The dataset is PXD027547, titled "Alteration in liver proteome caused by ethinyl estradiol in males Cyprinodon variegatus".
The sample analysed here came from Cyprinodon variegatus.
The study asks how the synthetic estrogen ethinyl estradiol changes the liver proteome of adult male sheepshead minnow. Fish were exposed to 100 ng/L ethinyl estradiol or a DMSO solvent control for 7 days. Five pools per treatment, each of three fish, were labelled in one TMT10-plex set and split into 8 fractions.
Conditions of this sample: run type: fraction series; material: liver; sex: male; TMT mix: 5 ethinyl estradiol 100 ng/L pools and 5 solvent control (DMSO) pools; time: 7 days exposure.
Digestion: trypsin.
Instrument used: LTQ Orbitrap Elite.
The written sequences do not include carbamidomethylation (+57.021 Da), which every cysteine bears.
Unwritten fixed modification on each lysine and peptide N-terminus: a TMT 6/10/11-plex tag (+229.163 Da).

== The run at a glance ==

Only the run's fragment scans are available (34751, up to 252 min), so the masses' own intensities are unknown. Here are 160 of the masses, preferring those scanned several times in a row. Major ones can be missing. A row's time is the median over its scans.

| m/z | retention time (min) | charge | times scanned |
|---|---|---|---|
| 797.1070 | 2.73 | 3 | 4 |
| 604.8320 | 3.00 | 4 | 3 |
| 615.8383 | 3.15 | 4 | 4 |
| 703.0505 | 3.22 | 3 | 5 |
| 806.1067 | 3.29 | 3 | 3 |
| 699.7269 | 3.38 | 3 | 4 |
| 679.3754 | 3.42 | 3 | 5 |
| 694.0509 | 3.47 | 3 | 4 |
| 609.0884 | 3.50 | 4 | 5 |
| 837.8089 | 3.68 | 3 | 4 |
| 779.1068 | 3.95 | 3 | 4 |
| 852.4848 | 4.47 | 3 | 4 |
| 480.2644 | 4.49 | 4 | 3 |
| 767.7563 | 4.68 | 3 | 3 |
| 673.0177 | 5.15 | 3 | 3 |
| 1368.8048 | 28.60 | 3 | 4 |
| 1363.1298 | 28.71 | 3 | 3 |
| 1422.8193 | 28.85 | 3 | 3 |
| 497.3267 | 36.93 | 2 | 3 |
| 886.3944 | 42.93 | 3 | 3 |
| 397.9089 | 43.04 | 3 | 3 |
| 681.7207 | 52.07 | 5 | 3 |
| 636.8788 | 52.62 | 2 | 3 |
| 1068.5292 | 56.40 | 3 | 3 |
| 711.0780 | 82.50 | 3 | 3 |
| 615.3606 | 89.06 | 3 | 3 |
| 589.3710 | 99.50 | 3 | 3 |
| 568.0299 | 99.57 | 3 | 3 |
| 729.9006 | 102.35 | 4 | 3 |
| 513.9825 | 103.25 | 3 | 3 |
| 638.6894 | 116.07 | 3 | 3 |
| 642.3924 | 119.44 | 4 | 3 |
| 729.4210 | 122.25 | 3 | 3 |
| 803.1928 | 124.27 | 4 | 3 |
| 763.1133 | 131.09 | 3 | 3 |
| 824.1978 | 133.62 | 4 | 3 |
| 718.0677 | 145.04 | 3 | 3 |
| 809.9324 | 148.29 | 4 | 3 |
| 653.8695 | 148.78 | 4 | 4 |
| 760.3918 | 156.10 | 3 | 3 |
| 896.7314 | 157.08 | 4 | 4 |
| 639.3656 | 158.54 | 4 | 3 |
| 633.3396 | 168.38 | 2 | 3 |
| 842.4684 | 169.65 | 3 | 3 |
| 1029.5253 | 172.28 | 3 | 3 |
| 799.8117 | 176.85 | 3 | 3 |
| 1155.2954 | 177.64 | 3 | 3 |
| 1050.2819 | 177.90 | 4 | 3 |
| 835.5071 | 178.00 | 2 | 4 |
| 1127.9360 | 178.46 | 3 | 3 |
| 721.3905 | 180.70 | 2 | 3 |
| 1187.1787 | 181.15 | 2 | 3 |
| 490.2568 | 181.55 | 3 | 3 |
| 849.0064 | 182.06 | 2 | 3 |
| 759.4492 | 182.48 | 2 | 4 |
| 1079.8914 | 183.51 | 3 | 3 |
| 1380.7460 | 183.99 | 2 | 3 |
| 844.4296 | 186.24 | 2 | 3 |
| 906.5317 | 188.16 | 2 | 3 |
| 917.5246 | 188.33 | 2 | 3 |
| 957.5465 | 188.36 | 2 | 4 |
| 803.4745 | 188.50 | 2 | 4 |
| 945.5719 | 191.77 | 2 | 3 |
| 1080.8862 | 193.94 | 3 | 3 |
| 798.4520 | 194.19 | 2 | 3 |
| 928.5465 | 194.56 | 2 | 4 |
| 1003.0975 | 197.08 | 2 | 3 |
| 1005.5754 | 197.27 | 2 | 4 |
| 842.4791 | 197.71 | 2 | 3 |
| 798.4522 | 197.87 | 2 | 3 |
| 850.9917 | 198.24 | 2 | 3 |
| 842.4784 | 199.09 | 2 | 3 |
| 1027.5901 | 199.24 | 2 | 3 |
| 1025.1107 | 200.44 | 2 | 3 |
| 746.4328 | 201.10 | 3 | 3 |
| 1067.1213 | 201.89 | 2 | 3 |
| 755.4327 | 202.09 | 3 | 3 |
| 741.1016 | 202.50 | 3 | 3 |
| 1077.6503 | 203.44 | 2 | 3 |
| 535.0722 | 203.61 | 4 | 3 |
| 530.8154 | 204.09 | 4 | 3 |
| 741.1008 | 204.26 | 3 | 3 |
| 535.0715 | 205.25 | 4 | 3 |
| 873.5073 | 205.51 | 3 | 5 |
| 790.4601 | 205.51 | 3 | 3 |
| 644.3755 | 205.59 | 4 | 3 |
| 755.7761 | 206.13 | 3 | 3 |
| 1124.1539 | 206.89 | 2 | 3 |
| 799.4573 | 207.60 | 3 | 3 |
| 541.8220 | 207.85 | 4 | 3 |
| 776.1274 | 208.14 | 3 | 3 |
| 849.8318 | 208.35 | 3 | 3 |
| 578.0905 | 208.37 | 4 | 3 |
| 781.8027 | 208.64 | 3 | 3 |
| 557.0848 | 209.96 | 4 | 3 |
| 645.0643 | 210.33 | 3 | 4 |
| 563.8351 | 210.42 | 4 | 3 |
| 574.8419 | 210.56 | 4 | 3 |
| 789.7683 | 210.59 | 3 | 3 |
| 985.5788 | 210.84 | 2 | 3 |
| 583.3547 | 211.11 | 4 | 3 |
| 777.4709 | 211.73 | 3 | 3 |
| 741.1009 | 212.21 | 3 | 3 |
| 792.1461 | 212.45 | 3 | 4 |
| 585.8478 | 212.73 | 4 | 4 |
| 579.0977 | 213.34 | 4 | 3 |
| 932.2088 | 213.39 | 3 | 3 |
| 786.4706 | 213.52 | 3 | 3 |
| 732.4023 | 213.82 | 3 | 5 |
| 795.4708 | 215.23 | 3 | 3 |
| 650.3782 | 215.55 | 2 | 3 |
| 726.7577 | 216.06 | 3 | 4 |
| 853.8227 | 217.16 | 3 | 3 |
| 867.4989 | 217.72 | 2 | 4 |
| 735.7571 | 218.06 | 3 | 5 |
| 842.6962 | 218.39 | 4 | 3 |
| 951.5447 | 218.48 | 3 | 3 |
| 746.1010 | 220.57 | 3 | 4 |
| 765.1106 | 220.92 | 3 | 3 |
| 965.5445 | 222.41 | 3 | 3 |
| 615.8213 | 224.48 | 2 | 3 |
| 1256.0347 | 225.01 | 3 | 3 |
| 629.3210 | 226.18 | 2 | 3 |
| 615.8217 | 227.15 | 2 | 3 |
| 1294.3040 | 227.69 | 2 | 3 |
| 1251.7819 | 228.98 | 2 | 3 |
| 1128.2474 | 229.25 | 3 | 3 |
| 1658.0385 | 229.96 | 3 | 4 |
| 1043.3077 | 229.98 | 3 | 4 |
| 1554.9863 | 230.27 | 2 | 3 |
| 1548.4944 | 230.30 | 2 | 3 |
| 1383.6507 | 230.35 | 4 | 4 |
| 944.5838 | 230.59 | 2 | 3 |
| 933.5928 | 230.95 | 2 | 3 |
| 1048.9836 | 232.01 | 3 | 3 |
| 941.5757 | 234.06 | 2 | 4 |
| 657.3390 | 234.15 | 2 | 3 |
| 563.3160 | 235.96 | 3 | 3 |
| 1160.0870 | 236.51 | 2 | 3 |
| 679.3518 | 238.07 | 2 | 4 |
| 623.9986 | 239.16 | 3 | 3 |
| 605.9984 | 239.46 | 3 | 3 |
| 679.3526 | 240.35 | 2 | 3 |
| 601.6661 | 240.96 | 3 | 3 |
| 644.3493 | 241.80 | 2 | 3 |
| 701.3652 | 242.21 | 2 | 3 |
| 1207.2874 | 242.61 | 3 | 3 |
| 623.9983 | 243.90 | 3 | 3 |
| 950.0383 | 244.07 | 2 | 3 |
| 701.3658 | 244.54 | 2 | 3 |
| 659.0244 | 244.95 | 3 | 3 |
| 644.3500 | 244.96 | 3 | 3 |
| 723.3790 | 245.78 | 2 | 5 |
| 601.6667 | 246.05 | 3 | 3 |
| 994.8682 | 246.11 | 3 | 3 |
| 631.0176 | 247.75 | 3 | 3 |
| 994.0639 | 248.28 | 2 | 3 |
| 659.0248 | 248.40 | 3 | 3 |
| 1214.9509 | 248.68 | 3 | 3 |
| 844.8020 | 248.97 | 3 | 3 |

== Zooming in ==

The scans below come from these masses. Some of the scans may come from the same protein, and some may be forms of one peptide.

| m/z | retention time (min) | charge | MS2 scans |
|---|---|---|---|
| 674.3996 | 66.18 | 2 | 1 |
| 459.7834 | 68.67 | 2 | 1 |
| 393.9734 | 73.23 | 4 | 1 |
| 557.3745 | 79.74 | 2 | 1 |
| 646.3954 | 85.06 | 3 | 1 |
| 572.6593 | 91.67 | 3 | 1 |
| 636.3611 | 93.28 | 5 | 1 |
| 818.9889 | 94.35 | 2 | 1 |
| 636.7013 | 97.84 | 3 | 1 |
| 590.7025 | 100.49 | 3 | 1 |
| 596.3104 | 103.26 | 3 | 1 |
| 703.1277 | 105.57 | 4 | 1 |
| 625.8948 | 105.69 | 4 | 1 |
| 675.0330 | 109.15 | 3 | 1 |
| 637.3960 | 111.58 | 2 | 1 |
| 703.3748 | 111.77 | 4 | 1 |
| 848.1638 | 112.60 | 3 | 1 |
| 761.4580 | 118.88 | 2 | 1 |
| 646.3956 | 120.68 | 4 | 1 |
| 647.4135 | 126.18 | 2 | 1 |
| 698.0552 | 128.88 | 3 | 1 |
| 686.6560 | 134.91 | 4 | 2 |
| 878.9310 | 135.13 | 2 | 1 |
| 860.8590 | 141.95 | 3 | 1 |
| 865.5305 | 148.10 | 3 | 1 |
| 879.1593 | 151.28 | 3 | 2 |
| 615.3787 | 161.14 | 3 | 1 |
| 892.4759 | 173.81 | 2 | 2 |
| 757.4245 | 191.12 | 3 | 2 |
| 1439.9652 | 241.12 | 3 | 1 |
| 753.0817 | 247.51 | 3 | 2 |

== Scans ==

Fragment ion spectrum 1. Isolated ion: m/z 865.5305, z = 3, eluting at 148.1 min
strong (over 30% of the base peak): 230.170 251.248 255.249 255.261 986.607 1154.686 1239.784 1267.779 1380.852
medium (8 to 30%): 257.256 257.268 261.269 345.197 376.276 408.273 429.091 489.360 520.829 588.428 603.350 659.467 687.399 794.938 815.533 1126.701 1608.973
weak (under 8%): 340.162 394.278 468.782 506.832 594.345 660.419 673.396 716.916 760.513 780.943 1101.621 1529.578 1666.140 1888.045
Peak identities: 1154.686 b6, 1267.779 b7, 1239.784 a7, 986.607 y7, 230.170 whole tag, 1380.852 b8, 1126.701 a6, 376.276 y1, 489.360 y2, 1608.973 b10, 588.428 y3, 815.533 b3, 345.197 b1, 520.829 b5 2+, 659.467 y4, 408.273 b3 2+, 760.513 y5, 340.162 internal PQN
Peptide call: DIKPQNLLLDPETAVLK (secure)

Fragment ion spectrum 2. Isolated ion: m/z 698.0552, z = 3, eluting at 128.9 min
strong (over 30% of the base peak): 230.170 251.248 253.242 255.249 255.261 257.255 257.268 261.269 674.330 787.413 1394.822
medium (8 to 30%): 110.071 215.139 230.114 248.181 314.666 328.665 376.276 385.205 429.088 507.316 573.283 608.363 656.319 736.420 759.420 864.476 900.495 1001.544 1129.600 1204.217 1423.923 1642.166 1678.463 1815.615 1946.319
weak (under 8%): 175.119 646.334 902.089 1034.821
Peak identities: 230.170 whole tag, 787.413 b5, 674.330 b4, 376.276 y1, 507.316 y2, 759.420 a5, 573.283 b3, 608.363 y3, 864.476 y5, 736.420 y4, 656.319 b4-H2O, 1129.600 b8, 1001.544 b7, 900.495 b6, 646.334 a4
Peptide call: DNNTLLTQVQQTMK (secure)

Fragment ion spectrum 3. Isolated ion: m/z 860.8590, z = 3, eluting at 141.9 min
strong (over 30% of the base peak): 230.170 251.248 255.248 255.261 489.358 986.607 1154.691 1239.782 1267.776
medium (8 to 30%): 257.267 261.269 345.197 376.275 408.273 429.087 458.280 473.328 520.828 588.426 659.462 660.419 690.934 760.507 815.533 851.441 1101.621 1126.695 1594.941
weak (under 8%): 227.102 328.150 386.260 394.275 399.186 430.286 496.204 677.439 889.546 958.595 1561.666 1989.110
Peak identities: 1154.691 b6, 1267.776 b7, 1239.782 a7, 230.170 whole tag, 986.607 y7, 489.358 y2, 1594.941 b10, 376.275 y1, 1126.695 a6, 690.934 b8 2+, 588.426 y3, 659.462 y4, 520.828 b5 2+, 345.197 b1, 815.533 b3, 760.507 y5, 408.273 b3 2+, 458.280 b2, 227.102 internal PE, 430.286 a2, 399.186 internal PETA, 328.150 internal PET, 889.546 y6
Peptide call: DIKPQNLLVDPETAVLK (secure)

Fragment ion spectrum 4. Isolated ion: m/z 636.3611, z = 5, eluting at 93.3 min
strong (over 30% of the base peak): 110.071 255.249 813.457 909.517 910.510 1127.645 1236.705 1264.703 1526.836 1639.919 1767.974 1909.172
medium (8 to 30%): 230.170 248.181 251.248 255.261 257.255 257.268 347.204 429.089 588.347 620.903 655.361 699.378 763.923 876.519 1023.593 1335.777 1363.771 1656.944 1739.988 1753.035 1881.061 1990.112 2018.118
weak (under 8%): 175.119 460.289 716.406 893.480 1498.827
Peak identities: 1127.645 b7, 1767.974 b12, 1264.703 b8, 110.071 Imm-H, 1236.705 a8, 1639.919 b11, 910.510 y8, 1526.836 b10, 813.457 y7, 1881.061 b13, 1363.771 b9, 230.170 whole tag, 763.923 b10 2+, 588.347 y5, 655.361 b5, 1335.777 a9, 2018.118 b14, 1739.988 a12, 699.378 y6-NH3, 1023.593 y9, 347.204 y3, 893.480 y8-NH3, 460.289 y4, 716.406 y6, 175.119 y1
Peptide call: GVGPDKDHVYLQLHHLPPQQLATR (secure)

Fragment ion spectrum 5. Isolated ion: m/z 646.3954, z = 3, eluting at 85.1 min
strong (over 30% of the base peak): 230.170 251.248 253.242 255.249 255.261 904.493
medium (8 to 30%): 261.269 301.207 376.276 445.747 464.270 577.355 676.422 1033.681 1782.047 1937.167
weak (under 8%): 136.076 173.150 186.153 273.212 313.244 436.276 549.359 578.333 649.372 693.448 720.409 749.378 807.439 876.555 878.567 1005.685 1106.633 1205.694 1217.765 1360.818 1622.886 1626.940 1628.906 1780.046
Peak identities: 230.170 whole tag, 904.493 y7, 464.270 b2, 1937.167 p, 301.207 b1, 577.355 b3, 376.276 y1, 676.422 b4, 1033.681 b5, 1005.685 a5, 273.212 a1, 1360.818 y9, 549.359 a3, 649.372 y4, 807.439 y6, 720.409 y5, 1217.765 b7, 436.276 a2, 578.333 y3, 136.076 Imm-Y
Peptide call: AYIVKPSAASDK (secure)

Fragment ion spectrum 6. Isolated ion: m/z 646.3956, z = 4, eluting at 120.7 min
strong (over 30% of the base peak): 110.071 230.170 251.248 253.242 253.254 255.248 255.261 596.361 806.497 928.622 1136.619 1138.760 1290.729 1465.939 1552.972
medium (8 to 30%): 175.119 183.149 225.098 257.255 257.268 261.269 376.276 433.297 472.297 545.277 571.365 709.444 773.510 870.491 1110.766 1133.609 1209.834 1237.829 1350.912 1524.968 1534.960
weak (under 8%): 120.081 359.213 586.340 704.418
Peak identities: 1465.939 b9, 230.170 whole tag, 110.071 Imm-H, 596.361 y3, 1138.760 b6, 928.622 b4, 1552.972 b10, 806.497 y5, 1237.829 b7, 433.297 y2, 1110.766 a6, 472.297 b2, 1350.912 b8, 709.444 y4, 1209.834 a7, 1524.968 a10, 376.276 y1, 571.365 b3, 1534.960 b10-H2O, 225.098 internal SH, 359.213 b1
Peptide call: ELVKPLVLDSHSPIYGK (secure)

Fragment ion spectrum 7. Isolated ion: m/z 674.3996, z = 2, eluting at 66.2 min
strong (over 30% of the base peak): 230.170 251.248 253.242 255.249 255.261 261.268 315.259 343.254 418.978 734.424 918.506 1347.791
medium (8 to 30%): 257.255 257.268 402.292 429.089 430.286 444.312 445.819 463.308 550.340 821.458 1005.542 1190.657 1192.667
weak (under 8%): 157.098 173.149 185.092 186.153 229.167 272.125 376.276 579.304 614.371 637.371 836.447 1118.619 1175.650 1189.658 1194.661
Peak identities: 230.170 whole tag, 1347.791 p, 734.424 y5, 343.254 b1, 315.259 a1, 918.506 y7, 430.286 b2, 1005.542 y8, 821.458 y6, 402.292 a2, 550.340 y3, 463.308 y2, 614.371 b4, 376.276 y1, 637.371 y4, 272.125 internal SPS
Peptide call: LSPSPSSSK (secure)

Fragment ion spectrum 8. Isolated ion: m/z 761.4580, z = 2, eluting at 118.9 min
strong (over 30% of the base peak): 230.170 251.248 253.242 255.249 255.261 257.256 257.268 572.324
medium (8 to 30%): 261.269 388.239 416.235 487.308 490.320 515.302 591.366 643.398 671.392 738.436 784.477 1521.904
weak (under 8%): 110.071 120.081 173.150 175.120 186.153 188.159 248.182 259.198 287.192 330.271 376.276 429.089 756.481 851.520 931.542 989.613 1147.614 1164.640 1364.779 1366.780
Peak identities: 230.170 whole tag, 572.324 b4, 416.235 b2, 671.392 b5, 1521.904 p, 643.398 a5, 784.477 b6, 388.239 a2, 738.436 y4, 515.302 b3, 487.308 a3, 591.366 y3, 490.320 y2, 376.276 y1, 851.520 y5, 287.192 b1, 756.481 a6, 931.542 b7, 259.198 a1, 120.081 Imm-F
Peptide call: GEVGVLFTNK (secure)

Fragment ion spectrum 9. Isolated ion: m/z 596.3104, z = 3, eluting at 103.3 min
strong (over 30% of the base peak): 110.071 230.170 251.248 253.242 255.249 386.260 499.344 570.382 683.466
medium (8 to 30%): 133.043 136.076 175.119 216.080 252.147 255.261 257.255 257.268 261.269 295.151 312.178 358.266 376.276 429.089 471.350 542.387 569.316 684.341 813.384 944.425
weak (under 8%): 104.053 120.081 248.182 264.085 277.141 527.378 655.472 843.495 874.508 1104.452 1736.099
Peak identities: 570.382 b4, 499.344 b3, 386.260 b2, 110.071 Imm-H, 230.170 whole tag, 683.466 b5, 175.119 y1, 133.043 Imm-C(cam), 684.341 y6, 569.316 y5, 813.384 y7, 358.266 a2, 944.425 y8, 542.387 a4, 295.151 y2-NH3, 312.178 y2, 471.350 a3, 104.053 Imm-M, 843.495 b6, 1104.452 y9, 655.472 a5
Peptide call: GVIALCMEDGSIHR (secure)

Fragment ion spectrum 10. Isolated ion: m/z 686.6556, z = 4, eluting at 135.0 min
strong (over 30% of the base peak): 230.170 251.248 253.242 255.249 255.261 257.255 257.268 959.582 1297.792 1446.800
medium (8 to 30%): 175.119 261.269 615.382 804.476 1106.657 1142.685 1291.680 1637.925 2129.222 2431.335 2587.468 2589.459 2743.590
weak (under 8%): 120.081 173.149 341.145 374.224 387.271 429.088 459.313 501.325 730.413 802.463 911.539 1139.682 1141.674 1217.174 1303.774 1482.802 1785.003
Peak identities: 1297.792 y9, 959.582 b5, 1446.800 b10, 230.170 whole tag, 175.119 y1, 2129.222 b14, 615.382 y5, 1106.657 b6, 2743.590 p, 1637.925 y13, 341.145 internal PGAD, 730.413 y6, 387.271 y3, 911.539 internal PLKDVE, 459.313 a3, 1785.003 y14, 374.224 b2, 120.081 Imm-F
Peptide call: GSIKDFPGADPLKDVEVLR (probable)

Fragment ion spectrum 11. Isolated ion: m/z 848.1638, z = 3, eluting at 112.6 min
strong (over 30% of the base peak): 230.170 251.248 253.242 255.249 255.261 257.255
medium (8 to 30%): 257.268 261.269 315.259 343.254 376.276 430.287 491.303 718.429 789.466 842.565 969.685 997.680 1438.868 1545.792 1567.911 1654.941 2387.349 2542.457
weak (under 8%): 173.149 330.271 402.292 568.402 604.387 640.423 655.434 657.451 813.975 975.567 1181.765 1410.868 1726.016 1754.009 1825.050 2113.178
Peak identities: 230.170 whole tag, 997.680 b5, 376.276 y1, 430.287 b2, 1545.792 y13, 343.254 b1, 1654.941 b12, 1567.911 b11, 789.466 y5, 315.259 a1, 2542.457 p, 969.685 a5, 718.429 y4, 491.303 y2, 1438.868 b10, 640.423 b4, 1181.765 b7, 604.387 y3, 1410.868 a10, 975.567 y7, 655.434 internal SPLK, 2113.178 y16, 1754.009 b13, 1825.050 b14, 402.292 a2, 568.402 internal PLK, 1726.016 a13
Peptide call: LSPLKPSAGEESVANLDK (secure)

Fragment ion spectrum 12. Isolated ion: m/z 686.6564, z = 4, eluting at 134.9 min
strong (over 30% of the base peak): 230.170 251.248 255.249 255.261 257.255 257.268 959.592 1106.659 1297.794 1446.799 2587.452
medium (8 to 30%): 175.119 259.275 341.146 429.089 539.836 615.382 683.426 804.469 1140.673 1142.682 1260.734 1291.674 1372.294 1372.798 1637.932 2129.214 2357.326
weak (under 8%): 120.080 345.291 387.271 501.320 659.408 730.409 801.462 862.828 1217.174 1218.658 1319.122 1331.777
The same precursor as scan 10 and at about the same time. Recurring here: scan 10's b10, b14, y1, y3, y5, y6, y9 and y13.
Peak identities: 1297.794 y9, 959.592 b5, 1446.799 b10, 230.170 whole tag, 1106.659 b6, 1372.798 p 2+ iso1, 175.119 y1, 615.382 y5, 2129.214 b14, 1637.932 y13, 1260.734 b8, 341.146 internal PGAD, 2357.326 b16, 1372.294 p 2+, 683.426 internal DPLK, 730.409 y6, 387.271 y3, 120.080 Imm-F, 1331.777 b9
Peptide call: GSIKDFPGADPLKDVEVLR (secure)

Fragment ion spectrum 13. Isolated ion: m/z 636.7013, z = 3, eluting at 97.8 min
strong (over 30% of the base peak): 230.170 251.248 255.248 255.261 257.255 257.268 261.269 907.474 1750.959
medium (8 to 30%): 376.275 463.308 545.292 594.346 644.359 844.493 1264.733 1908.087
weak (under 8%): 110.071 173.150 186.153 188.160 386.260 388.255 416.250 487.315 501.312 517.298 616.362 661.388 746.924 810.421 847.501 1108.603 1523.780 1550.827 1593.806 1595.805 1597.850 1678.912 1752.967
Peak identities: 230.170 whole tag, 907.474 y6, 545.292 b2, 1908.087 p, 376.275 y1, 644.359 b3, 463.308 y2, 594.346 y3, 1264.733 y7, 416.250 b1, 501.312 b4 2+, 388.255 a1, 810.421 y5, 517.298 a2, 746.924 y9 2+, 616.362 a3
Peptide call: WEVKPSEMSK (secure)

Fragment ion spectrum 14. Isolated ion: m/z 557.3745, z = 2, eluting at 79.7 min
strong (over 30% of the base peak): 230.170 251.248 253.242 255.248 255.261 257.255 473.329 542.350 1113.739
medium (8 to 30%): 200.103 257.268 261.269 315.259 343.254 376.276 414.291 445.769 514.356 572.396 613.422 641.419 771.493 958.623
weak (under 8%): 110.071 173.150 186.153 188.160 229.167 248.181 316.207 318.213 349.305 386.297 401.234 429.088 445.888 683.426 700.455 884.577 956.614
Peak identities: nothing assigned
Peptide call: none found

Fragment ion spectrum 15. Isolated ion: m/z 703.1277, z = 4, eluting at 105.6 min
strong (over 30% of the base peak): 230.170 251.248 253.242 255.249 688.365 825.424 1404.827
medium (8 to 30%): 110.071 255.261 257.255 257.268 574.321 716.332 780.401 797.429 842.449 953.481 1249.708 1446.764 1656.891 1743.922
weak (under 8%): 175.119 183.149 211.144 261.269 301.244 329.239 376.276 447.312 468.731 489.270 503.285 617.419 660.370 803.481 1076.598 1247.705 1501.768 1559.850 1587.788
Peak identities: 688.365 b4, 825.424 b5, 230.170 whole tag, 110.071 Imm-H, 797.429 a5, 1656.891 y13, 953.481 b6, 1743.922 y14, 716.332 y7, 574.321 b3, 1446.764 y11, 175.119 y1, 660.370 a4, 1559.850 y12, 503.285 b2, 468.731 b6-NH3 2+
Peptide call: ICANHQISPLMELKPNAGSDR (secure)

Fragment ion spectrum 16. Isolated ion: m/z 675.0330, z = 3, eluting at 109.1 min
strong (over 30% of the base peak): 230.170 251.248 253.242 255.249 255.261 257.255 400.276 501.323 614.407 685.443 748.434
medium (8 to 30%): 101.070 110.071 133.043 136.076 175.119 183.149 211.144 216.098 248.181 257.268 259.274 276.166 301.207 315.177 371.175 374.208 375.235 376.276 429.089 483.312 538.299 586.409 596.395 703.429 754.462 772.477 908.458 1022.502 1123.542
Peak identities: 501.323 b3, 614.407 b4, 685.443 b5, 748.434 y6, 230.170 whole tag, 400.276 b2, 301.207 b1, 175.119 y1, 1022.502 y8, 374.208 internal PLY, 483.312 b3-H2O, 211.144 internal PL, 538.299 y4, 772.477 b6, 586.409 a4, 101.070 Imm-Q, 375.235 y3, 183.149 internal PL-CO, 371.175 internal CPL, 136.076 Imm-Y, 908.458 y7, 216.098 internal SQ, 596.395 b4-H2O, 276.166 y2, 133.043 Imm-C(cam), 754.462 b6-H2O
Peptide call: AVTIASQTNCPLYVTR (secure)

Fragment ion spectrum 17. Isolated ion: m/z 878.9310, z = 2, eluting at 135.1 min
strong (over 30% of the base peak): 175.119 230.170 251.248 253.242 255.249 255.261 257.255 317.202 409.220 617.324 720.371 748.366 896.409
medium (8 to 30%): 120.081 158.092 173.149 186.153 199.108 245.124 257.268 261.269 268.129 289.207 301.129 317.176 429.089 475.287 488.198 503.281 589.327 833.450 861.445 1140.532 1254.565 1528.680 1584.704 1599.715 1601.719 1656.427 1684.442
Peak identities: 617.324 b3, 230.170 whole tag, 409.220 y3, 748.366 b4, 896.409 y8, 720.371 a4, 317.202 b1, 175.119 y1, 289.207 a1, 861.445 b5, 503.281 b2, 475.287 a2, 488.198 internal PTSSD, 245.124 y2-NH3, 120.081 Imm-F, 158.092 y1-NH3, 1140.532 y10, 589.327 a3, 833.450 a5, 199.108 internal PT, 301.129 internal WN
Peptide call: SWNMLPTSSDFSR (secure)

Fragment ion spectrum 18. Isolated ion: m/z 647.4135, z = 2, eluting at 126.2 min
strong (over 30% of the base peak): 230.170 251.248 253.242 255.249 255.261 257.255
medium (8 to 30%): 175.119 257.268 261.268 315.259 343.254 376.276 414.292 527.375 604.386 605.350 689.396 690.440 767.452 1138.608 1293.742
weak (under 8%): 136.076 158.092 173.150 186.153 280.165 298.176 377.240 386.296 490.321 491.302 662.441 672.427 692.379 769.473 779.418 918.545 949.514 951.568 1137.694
Peak identities: 230.170 whole tag, 414.292 b2, 376.276 y1, 343.254 b1, 527.375 b3, 315.259 a1, 690.440 b4, 767.452 y4, 604.386 y3, 491.302 y2, 136.076 Imm-Y, 386.296 a2, 672.427 b4-H2O, 918.545 b6, 951.568 y6, 662.441 a4
Peptide call: LAIYIDK (probable)
Probably co-isolated: FLDSSIGIGR, 2+, precursor 647.37. Ions: 175.119 y1, 490.321 b2, 605.350 b3, 689.396 y7, 692.379 b4, 779.418 b5, 949.514 b7

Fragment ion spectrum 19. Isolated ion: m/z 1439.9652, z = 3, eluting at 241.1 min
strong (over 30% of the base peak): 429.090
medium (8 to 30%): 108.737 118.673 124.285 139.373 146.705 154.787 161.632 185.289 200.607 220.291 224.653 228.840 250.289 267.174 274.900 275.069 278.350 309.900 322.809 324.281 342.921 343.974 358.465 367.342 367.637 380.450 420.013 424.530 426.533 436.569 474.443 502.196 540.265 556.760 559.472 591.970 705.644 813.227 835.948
Peak identities: nothing assigned
Peptide call: not identified

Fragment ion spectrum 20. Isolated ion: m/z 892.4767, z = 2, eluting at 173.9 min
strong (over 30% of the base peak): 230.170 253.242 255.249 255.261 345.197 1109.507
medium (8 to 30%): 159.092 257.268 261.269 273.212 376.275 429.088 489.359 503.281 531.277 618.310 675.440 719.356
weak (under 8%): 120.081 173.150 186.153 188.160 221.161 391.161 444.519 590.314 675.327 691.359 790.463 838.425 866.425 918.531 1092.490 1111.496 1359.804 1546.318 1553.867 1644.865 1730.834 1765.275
Peak identities: 230.170 whole tag, 345.197 b1, 1109.507 b7, 376.275 y1, 675.440 y3, 719.356 b4, 618.310 b3, 531.277 b2, 489.359 y2, 503.281 a2, 159.092 Imm-W, 691.359 a4, 838.425 a5, 590.314 a3, 790.463 y4, 866.425 b5, 1092.490 b7-NH3, 120.081 Imm-F, 391.161 internal FQD, 918.531 y5
Peptide call: DWSTFQDWLK (secure)

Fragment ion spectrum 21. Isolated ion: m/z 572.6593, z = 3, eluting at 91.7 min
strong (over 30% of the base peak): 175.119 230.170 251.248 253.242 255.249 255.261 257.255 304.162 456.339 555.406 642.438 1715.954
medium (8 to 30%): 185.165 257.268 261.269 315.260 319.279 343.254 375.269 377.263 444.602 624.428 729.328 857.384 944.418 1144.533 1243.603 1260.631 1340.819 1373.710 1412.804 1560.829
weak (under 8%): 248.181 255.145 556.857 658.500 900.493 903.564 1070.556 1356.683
Peak identities: 304.162 y2, 230.170 whole tag, 456.339 b2, 642.438 b4, 1715.954 p, 555.406 b3, 175.119 y1, 343.254 b1, 1144.533 y10-NH3, 944.418 y8-NH3, 729.328 y6-NH3, 1412.804 b11, 315.260 a1, 624.428 b4-H2O, 1243.603 y11-NH3, 1260.631 y11, 1373.710 y12, 857.384 y7-NH3, 1356.683 y12-NH3
Peptide call: LLVSLSQGNRDER (secure)

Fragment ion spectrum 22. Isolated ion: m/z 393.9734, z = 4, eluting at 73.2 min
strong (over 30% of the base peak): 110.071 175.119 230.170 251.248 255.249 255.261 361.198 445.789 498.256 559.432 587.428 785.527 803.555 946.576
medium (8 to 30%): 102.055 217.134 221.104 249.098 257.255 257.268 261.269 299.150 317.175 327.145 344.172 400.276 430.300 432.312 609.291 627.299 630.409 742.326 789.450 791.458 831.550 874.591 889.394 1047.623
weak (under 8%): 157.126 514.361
Peak identities: 946.576 b4, 361.198 y2, 587.428 b1, 110.071 Imm-H, 498.256 y3, 559.432 a1, 230.170 whole tag, 175.119 y1, 803.555 a3, 609.291 y4-H2O, 831.550 b3, 344.172 y2-NH3, 627.299 y4, 889.394 y6, 742.326 y5, 102.055 Imm-E
Peptide call: KPFDEHWR (secure)

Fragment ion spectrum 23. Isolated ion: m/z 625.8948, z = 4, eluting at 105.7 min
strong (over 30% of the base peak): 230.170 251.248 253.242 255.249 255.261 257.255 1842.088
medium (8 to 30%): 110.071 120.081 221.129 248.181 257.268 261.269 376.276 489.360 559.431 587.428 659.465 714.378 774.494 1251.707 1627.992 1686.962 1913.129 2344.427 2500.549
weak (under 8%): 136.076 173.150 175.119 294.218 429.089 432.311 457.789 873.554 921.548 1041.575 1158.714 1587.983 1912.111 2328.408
Peak identities: 230.170 whole tag, 1842.088 b10, 376.276 y1, 2500.549 p, 559.431 a1, 489.360 y2, 1913.129 b11, 659.465 y4, 587.428 b1, 1627.992 b8, 774.494 y5, 873.554 y6, 457.789 b4 2+, 294.218 b1 2+, 921.548 b10 2+
Peptide call: KPTEINKEVDAVLK (secure)

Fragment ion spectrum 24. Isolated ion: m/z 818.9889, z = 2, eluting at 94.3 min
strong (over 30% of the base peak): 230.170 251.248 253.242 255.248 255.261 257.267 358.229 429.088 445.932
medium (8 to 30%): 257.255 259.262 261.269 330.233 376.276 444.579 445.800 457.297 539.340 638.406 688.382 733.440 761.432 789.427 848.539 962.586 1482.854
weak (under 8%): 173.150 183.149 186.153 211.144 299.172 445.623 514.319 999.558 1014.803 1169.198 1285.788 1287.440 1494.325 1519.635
Peak identities: 230.170 whole tag, 358.229 b1, 539.340 y2, 330.233 a1, 376.276 y1, 638.406 y3, 789.427 b6, 457.297 b2, 848.539 y5, 688.382 b5, 761.432 a6, 999.558 b8, 514.319 b3
Peptide call: QVGSSTPIVYK (secure)

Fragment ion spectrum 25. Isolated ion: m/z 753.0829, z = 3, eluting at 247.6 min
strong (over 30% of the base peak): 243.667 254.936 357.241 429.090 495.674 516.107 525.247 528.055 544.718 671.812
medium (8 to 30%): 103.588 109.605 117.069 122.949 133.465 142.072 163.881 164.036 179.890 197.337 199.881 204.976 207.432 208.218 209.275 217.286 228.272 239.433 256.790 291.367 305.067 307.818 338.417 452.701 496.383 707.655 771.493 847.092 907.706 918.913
Peak identities: nothing assigned
Peptide call: unassigned

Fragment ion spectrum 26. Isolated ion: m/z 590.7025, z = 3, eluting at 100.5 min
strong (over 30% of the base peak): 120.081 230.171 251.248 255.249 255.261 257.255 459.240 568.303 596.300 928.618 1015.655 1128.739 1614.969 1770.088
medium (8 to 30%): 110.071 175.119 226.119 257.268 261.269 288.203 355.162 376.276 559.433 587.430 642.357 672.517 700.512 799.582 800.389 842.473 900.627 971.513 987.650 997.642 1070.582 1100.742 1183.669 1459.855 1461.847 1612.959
Peak identities: 1015.655 b5, 928.618 b4, 230.171 whole tag, 1128.739 b6, 1770.088 p, 642.357 y5, 587.430 b1, 288.203 y2, 672.517 a2, 1100.742 a6, 559.433 a1, 700.512 b2, 175.119 y1, 799.582 b3, 355.162 internal PQE, 842.473 y7, 900.627 a4, 971.513 y8, 997.642 b5-H2O, 1183.669 y10, 1070.582 y9
Peptide call: KLVESLPQEIR (secure)

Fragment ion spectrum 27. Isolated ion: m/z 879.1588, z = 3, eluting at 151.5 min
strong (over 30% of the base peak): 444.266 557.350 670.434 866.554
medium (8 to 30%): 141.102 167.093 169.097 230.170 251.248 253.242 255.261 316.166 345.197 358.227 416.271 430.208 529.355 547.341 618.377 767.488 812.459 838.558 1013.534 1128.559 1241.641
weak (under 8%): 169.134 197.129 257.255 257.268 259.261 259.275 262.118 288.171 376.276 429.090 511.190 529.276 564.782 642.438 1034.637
Peak identities: nothing assigned
Peptide call: unidentified

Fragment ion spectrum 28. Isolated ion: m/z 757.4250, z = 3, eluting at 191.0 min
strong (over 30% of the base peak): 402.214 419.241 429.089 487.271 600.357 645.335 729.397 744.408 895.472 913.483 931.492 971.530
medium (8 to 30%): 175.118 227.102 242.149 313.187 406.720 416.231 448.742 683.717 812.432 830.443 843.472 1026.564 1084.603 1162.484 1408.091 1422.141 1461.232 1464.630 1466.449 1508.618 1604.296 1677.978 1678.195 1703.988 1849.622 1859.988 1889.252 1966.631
Peak identities: 913.483 b7-H2O, 645.335 y5, 931.492 b7, 600.357 b4, 729.397 b5, 487.271 b3, 744.408 y6, 419.241 y3, 402.214 y3-NH3, 971.530 y8, 1026.564 b8-H2O, 812.432 b6-H2O, 830.443 b6, 242.149 internal LQ, 843.472 y7, 416.231 b2, 227.102 internal PE, 175.118 y1, 313.187 internal ALQ, 1084.603 y9
Peptide call: GEAIETTLAALQVVPEPFR (secure)

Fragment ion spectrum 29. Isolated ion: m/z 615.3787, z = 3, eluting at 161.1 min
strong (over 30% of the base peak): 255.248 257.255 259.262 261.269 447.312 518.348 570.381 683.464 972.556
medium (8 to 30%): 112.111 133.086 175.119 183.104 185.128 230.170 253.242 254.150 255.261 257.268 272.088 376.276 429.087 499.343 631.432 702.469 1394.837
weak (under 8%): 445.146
Peak identities: 570.381 b4, 972.556 b8, 518.348 y3, 683.464 b5, 447.312 y2, 376.276 y1, 499.343 b3, 230.170 whole tag, 631.432 y4, 702.469 y5, 185.128 internal AI
Peptide call: GLVAISSDVAALAAK (secure)

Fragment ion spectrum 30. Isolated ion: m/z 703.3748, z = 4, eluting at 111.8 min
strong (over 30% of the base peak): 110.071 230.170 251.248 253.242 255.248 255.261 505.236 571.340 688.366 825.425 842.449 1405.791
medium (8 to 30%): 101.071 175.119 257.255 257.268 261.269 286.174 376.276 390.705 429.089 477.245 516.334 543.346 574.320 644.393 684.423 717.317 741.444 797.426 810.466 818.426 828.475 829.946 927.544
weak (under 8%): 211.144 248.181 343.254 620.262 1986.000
Relative to scan 15, this peptide measures about 0.99 Da heavier. Shared peaks include that scan's b3, b4, b5 and y1. Shifted by that mass: that scan's y7 to 717.317.
Peak identities: 230.170 whole tag, 110.071 Imm-H, 688.366 b4, 505.236 y5, 825.425 b5, 797.426 a5, 175.119 y1, 101.071 Imm-Q, 574.320 b3, 717.317 y7, 477.245 b6 2+, 620.262 y6, 343.254 b1
Peptide call: ICANHQISPLMELKPN[+0.9840]AGSDR (probable)

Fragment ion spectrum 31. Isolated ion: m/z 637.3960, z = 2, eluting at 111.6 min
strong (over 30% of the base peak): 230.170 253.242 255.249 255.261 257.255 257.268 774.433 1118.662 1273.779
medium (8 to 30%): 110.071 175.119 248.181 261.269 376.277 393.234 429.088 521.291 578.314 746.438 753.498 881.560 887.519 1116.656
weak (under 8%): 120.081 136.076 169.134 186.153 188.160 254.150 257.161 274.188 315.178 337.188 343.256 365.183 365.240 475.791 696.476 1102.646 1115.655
Peak identities: 230.170 whole tag, 1273.779 p, 774.433 b5, 175.119 y1, 578.314 b3, 746.438 a5, 887.519 b6, 753.498 y7, 881.560 y8, 393.234 b1, 521.291 b2, 136.076 Imm-Y, 254.150 internal GPV, 696.476 y6, 365.240 a1, 274.188 y2, 257.161 y2-NH3
Peptide call: YQGPVLLVR (secure)

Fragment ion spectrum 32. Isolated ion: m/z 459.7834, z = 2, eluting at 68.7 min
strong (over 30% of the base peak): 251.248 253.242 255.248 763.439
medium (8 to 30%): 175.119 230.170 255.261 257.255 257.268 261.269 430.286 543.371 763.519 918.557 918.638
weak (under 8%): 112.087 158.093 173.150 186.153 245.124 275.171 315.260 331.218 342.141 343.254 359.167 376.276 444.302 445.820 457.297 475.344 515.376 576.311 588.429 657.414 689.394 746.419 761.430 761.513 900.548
Peak identities: 230.170 whole tag, 918.557 p, 175.119 y1, 430.286 b2, 543.371 b3, 576.311 y6, 158.093 y1-NH3, 343.254 b1, 657.414 b5, 245.124 y2-NH3, 315.260 a1, 359.167 y4-NH3, 515.376 a3, 112.087 Imm-R-NH3
Peptide call: ISIGGSR (favoured)

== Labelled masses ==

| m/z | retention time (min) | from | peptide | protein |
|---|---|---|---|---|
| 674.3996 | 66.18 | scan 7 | LSPSPSSSK | Lamin A (A0A3Q2EGX0) |
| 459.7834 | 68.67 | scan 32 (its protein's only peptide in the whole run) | ISIGGSR (uncertain) | Spermatogenesis associated 2 (A0A3Q2CSE7), if the peptide is right (rests on one peptide) |
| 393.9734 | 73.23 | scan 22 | KPFDEHWR | Succinate dehydrogenase [ubiquinone] flavoprotein subunit, mitochondrial (A0A3Q2DQ87) |
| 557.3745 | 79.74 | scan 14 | unknown | - |
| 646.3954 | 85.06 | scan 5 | AYIVKPSAASDK | Carboxymethylenebutenolidase homolog (A0A3Q2DTG9) |
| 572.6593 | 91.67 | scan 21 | LLVSLSQGNRDER | Annexin (A0A3Q2DJ31) |
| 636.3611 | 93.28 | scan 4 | GVGPDKDHVYLQLHHLPPQQLATR | Succinate dehydrogenase [ubiquinone] flavoprotein subunit, mitochondrial (A0A3Q2DQ87) |
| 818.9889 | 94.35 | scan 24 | QVGSSTPIVYK | Lamin A (A0A3Q2EGX0) |
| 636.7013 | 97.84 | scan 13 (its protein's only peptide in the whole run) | WEVKPSEMSK | Tyrosine aminotransferase (A0A3Q2DFZ2) (rests on one peptide) |
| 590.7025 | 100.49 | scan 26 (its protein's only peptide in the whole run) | KLVESLPQEIR | Large ribosomal subunit protein bL12m (A0A3Q2CNU8) (rests on one peptide) |
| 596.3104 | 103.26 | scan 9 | GVIALCMEDGSIHR | Succinate dehydrogenase [ubiquinone] flavoprotein subunit, mitochondrial (A0A3Q2DQ87) |
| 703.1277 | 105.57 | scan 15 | ICANHQISPLMELKPNAGSDR | Ran-specific GTPase-activating protein (A0A3Q2GFB6) |
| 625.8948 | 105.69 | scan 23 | KPTEINKEVDAVLK | Carboxymethylenebutenolidase homolog (A0A3Q2DTG9) |
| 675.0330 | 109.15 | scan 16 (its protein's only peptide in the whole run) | AVTIASQTNCPLYVTR | Dihydropyrimidinase like 3 (A0A3Q2FHQ8) (rests on one peptide) |
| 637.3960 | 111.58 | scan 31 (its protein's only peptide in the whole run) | YQGPVLLVR | Abhydrolase domain containing 16A, phospholipase (A0A3Q2DIK5) (rests on one peptide) |
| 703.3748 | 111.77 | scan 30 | ICANHQISPLMELKPN[+0.9840]AGSDR | Ran-specific GTPase-activating protein (A0A3Q2GFB6) |
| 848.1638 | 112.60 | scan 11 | LSPLKPSAGEESVANLDK | Succinate dehydrogenase [ubiquinone] flavoprotein subunit, mitochondrial (A0A3Q2DQ87) |
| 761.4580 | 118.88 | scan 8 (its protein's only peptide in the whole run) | GEVGVLFTNK | Ribosome assembly factor mrt4 (A0A3Q2CWE3) (rests on one peptide) |
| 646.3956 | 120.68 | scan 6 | ELVKPLVLDSHSPIYGK | Uncharacterized LOC107084528 (A0A3Q2DHT7) |
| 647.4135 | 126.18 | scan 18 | LAIYIDK | Lamin A (A0A3Q2EGX0) |
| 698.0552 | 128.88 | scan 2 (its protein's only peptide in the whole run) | DNNTLLTQVQQTMK | Dynactin 2 (p50) (A0A3Q2DYF6) (rests on one peptide) |
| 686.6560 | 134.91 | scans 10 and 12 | GSIKDFPGADPLKDVEVLR | Annexin (A0A3Q2DJ31) |
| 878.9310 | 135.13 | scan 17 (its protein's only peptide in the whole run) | SWNMLPTSSDFSR | Sulfurtransferase (A0A3Q2CC19) (rests on one peptide) |
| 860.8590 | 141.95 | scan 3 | DIKPQNLLVDPETAVLK | a variant or close relative of Glycogen synthase kinase-3 beta (A0A3Q2FVV1) |
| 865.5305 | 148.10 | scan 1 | DIKPQNLLLDPETAVLK | Glycogen synthase kinase-3 beta (A0A3Q2FVV1) |
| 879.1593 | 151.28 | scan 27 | unknown | - |
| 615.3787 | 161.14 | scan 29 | GLVAISSDVAALAAK | Acetyltransferase component of pyruvate dehydrogenase complex (A0A3Q2CYJ8) |
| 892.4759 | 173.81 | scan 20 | DWSTFQDWLK | Carboxymethylenebutenolidase homolog (A0A3Q2DTG9) |
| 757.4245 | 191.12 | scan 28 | GEAIETTLAALQVVPEPFR | 26S proteasome non-ATPase regulatory subunit 2 (A0A3Q2CFX6) |
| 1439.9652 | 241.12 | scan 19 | unknown | - |
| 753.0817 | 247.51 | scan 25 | unknown | - |

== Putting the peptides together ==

- Scans 1 and 3: 2 peptides of Glycogen synthase kinase-3 beta (A0A3Q2FVV1) or of its close relatives.
- Scans 4, 9, 11 and 22: 4 peptides of Succinate dehydrogenase [ubiquinone] flavoprotein subunit, mitochondrial (A0A3Q2DQ87). These scans cover residues 232-245, 355-378, 480-497 and 615-622 of its 663 residues.
- Scans 5, 20 and 23: 3 peptides of Carboxymethylenebutenolidase homolog (A0A3Q2DTG9). These scans cover residues 32-43, 90-99 and 102-115 of its 245 residues.
- Scans 7, 18 and 24: 3 peptides of Lamin A (A0A3Q2EGX0). These scans cover residues 34-40, 381-389 and 489-499 of its 637 residues.
- Scans 10, 12 and 21: 2 peptides of Annexin (A0A3Q2DJ31). These scans cover residues 189-207 and 334-346 of its 502 residues.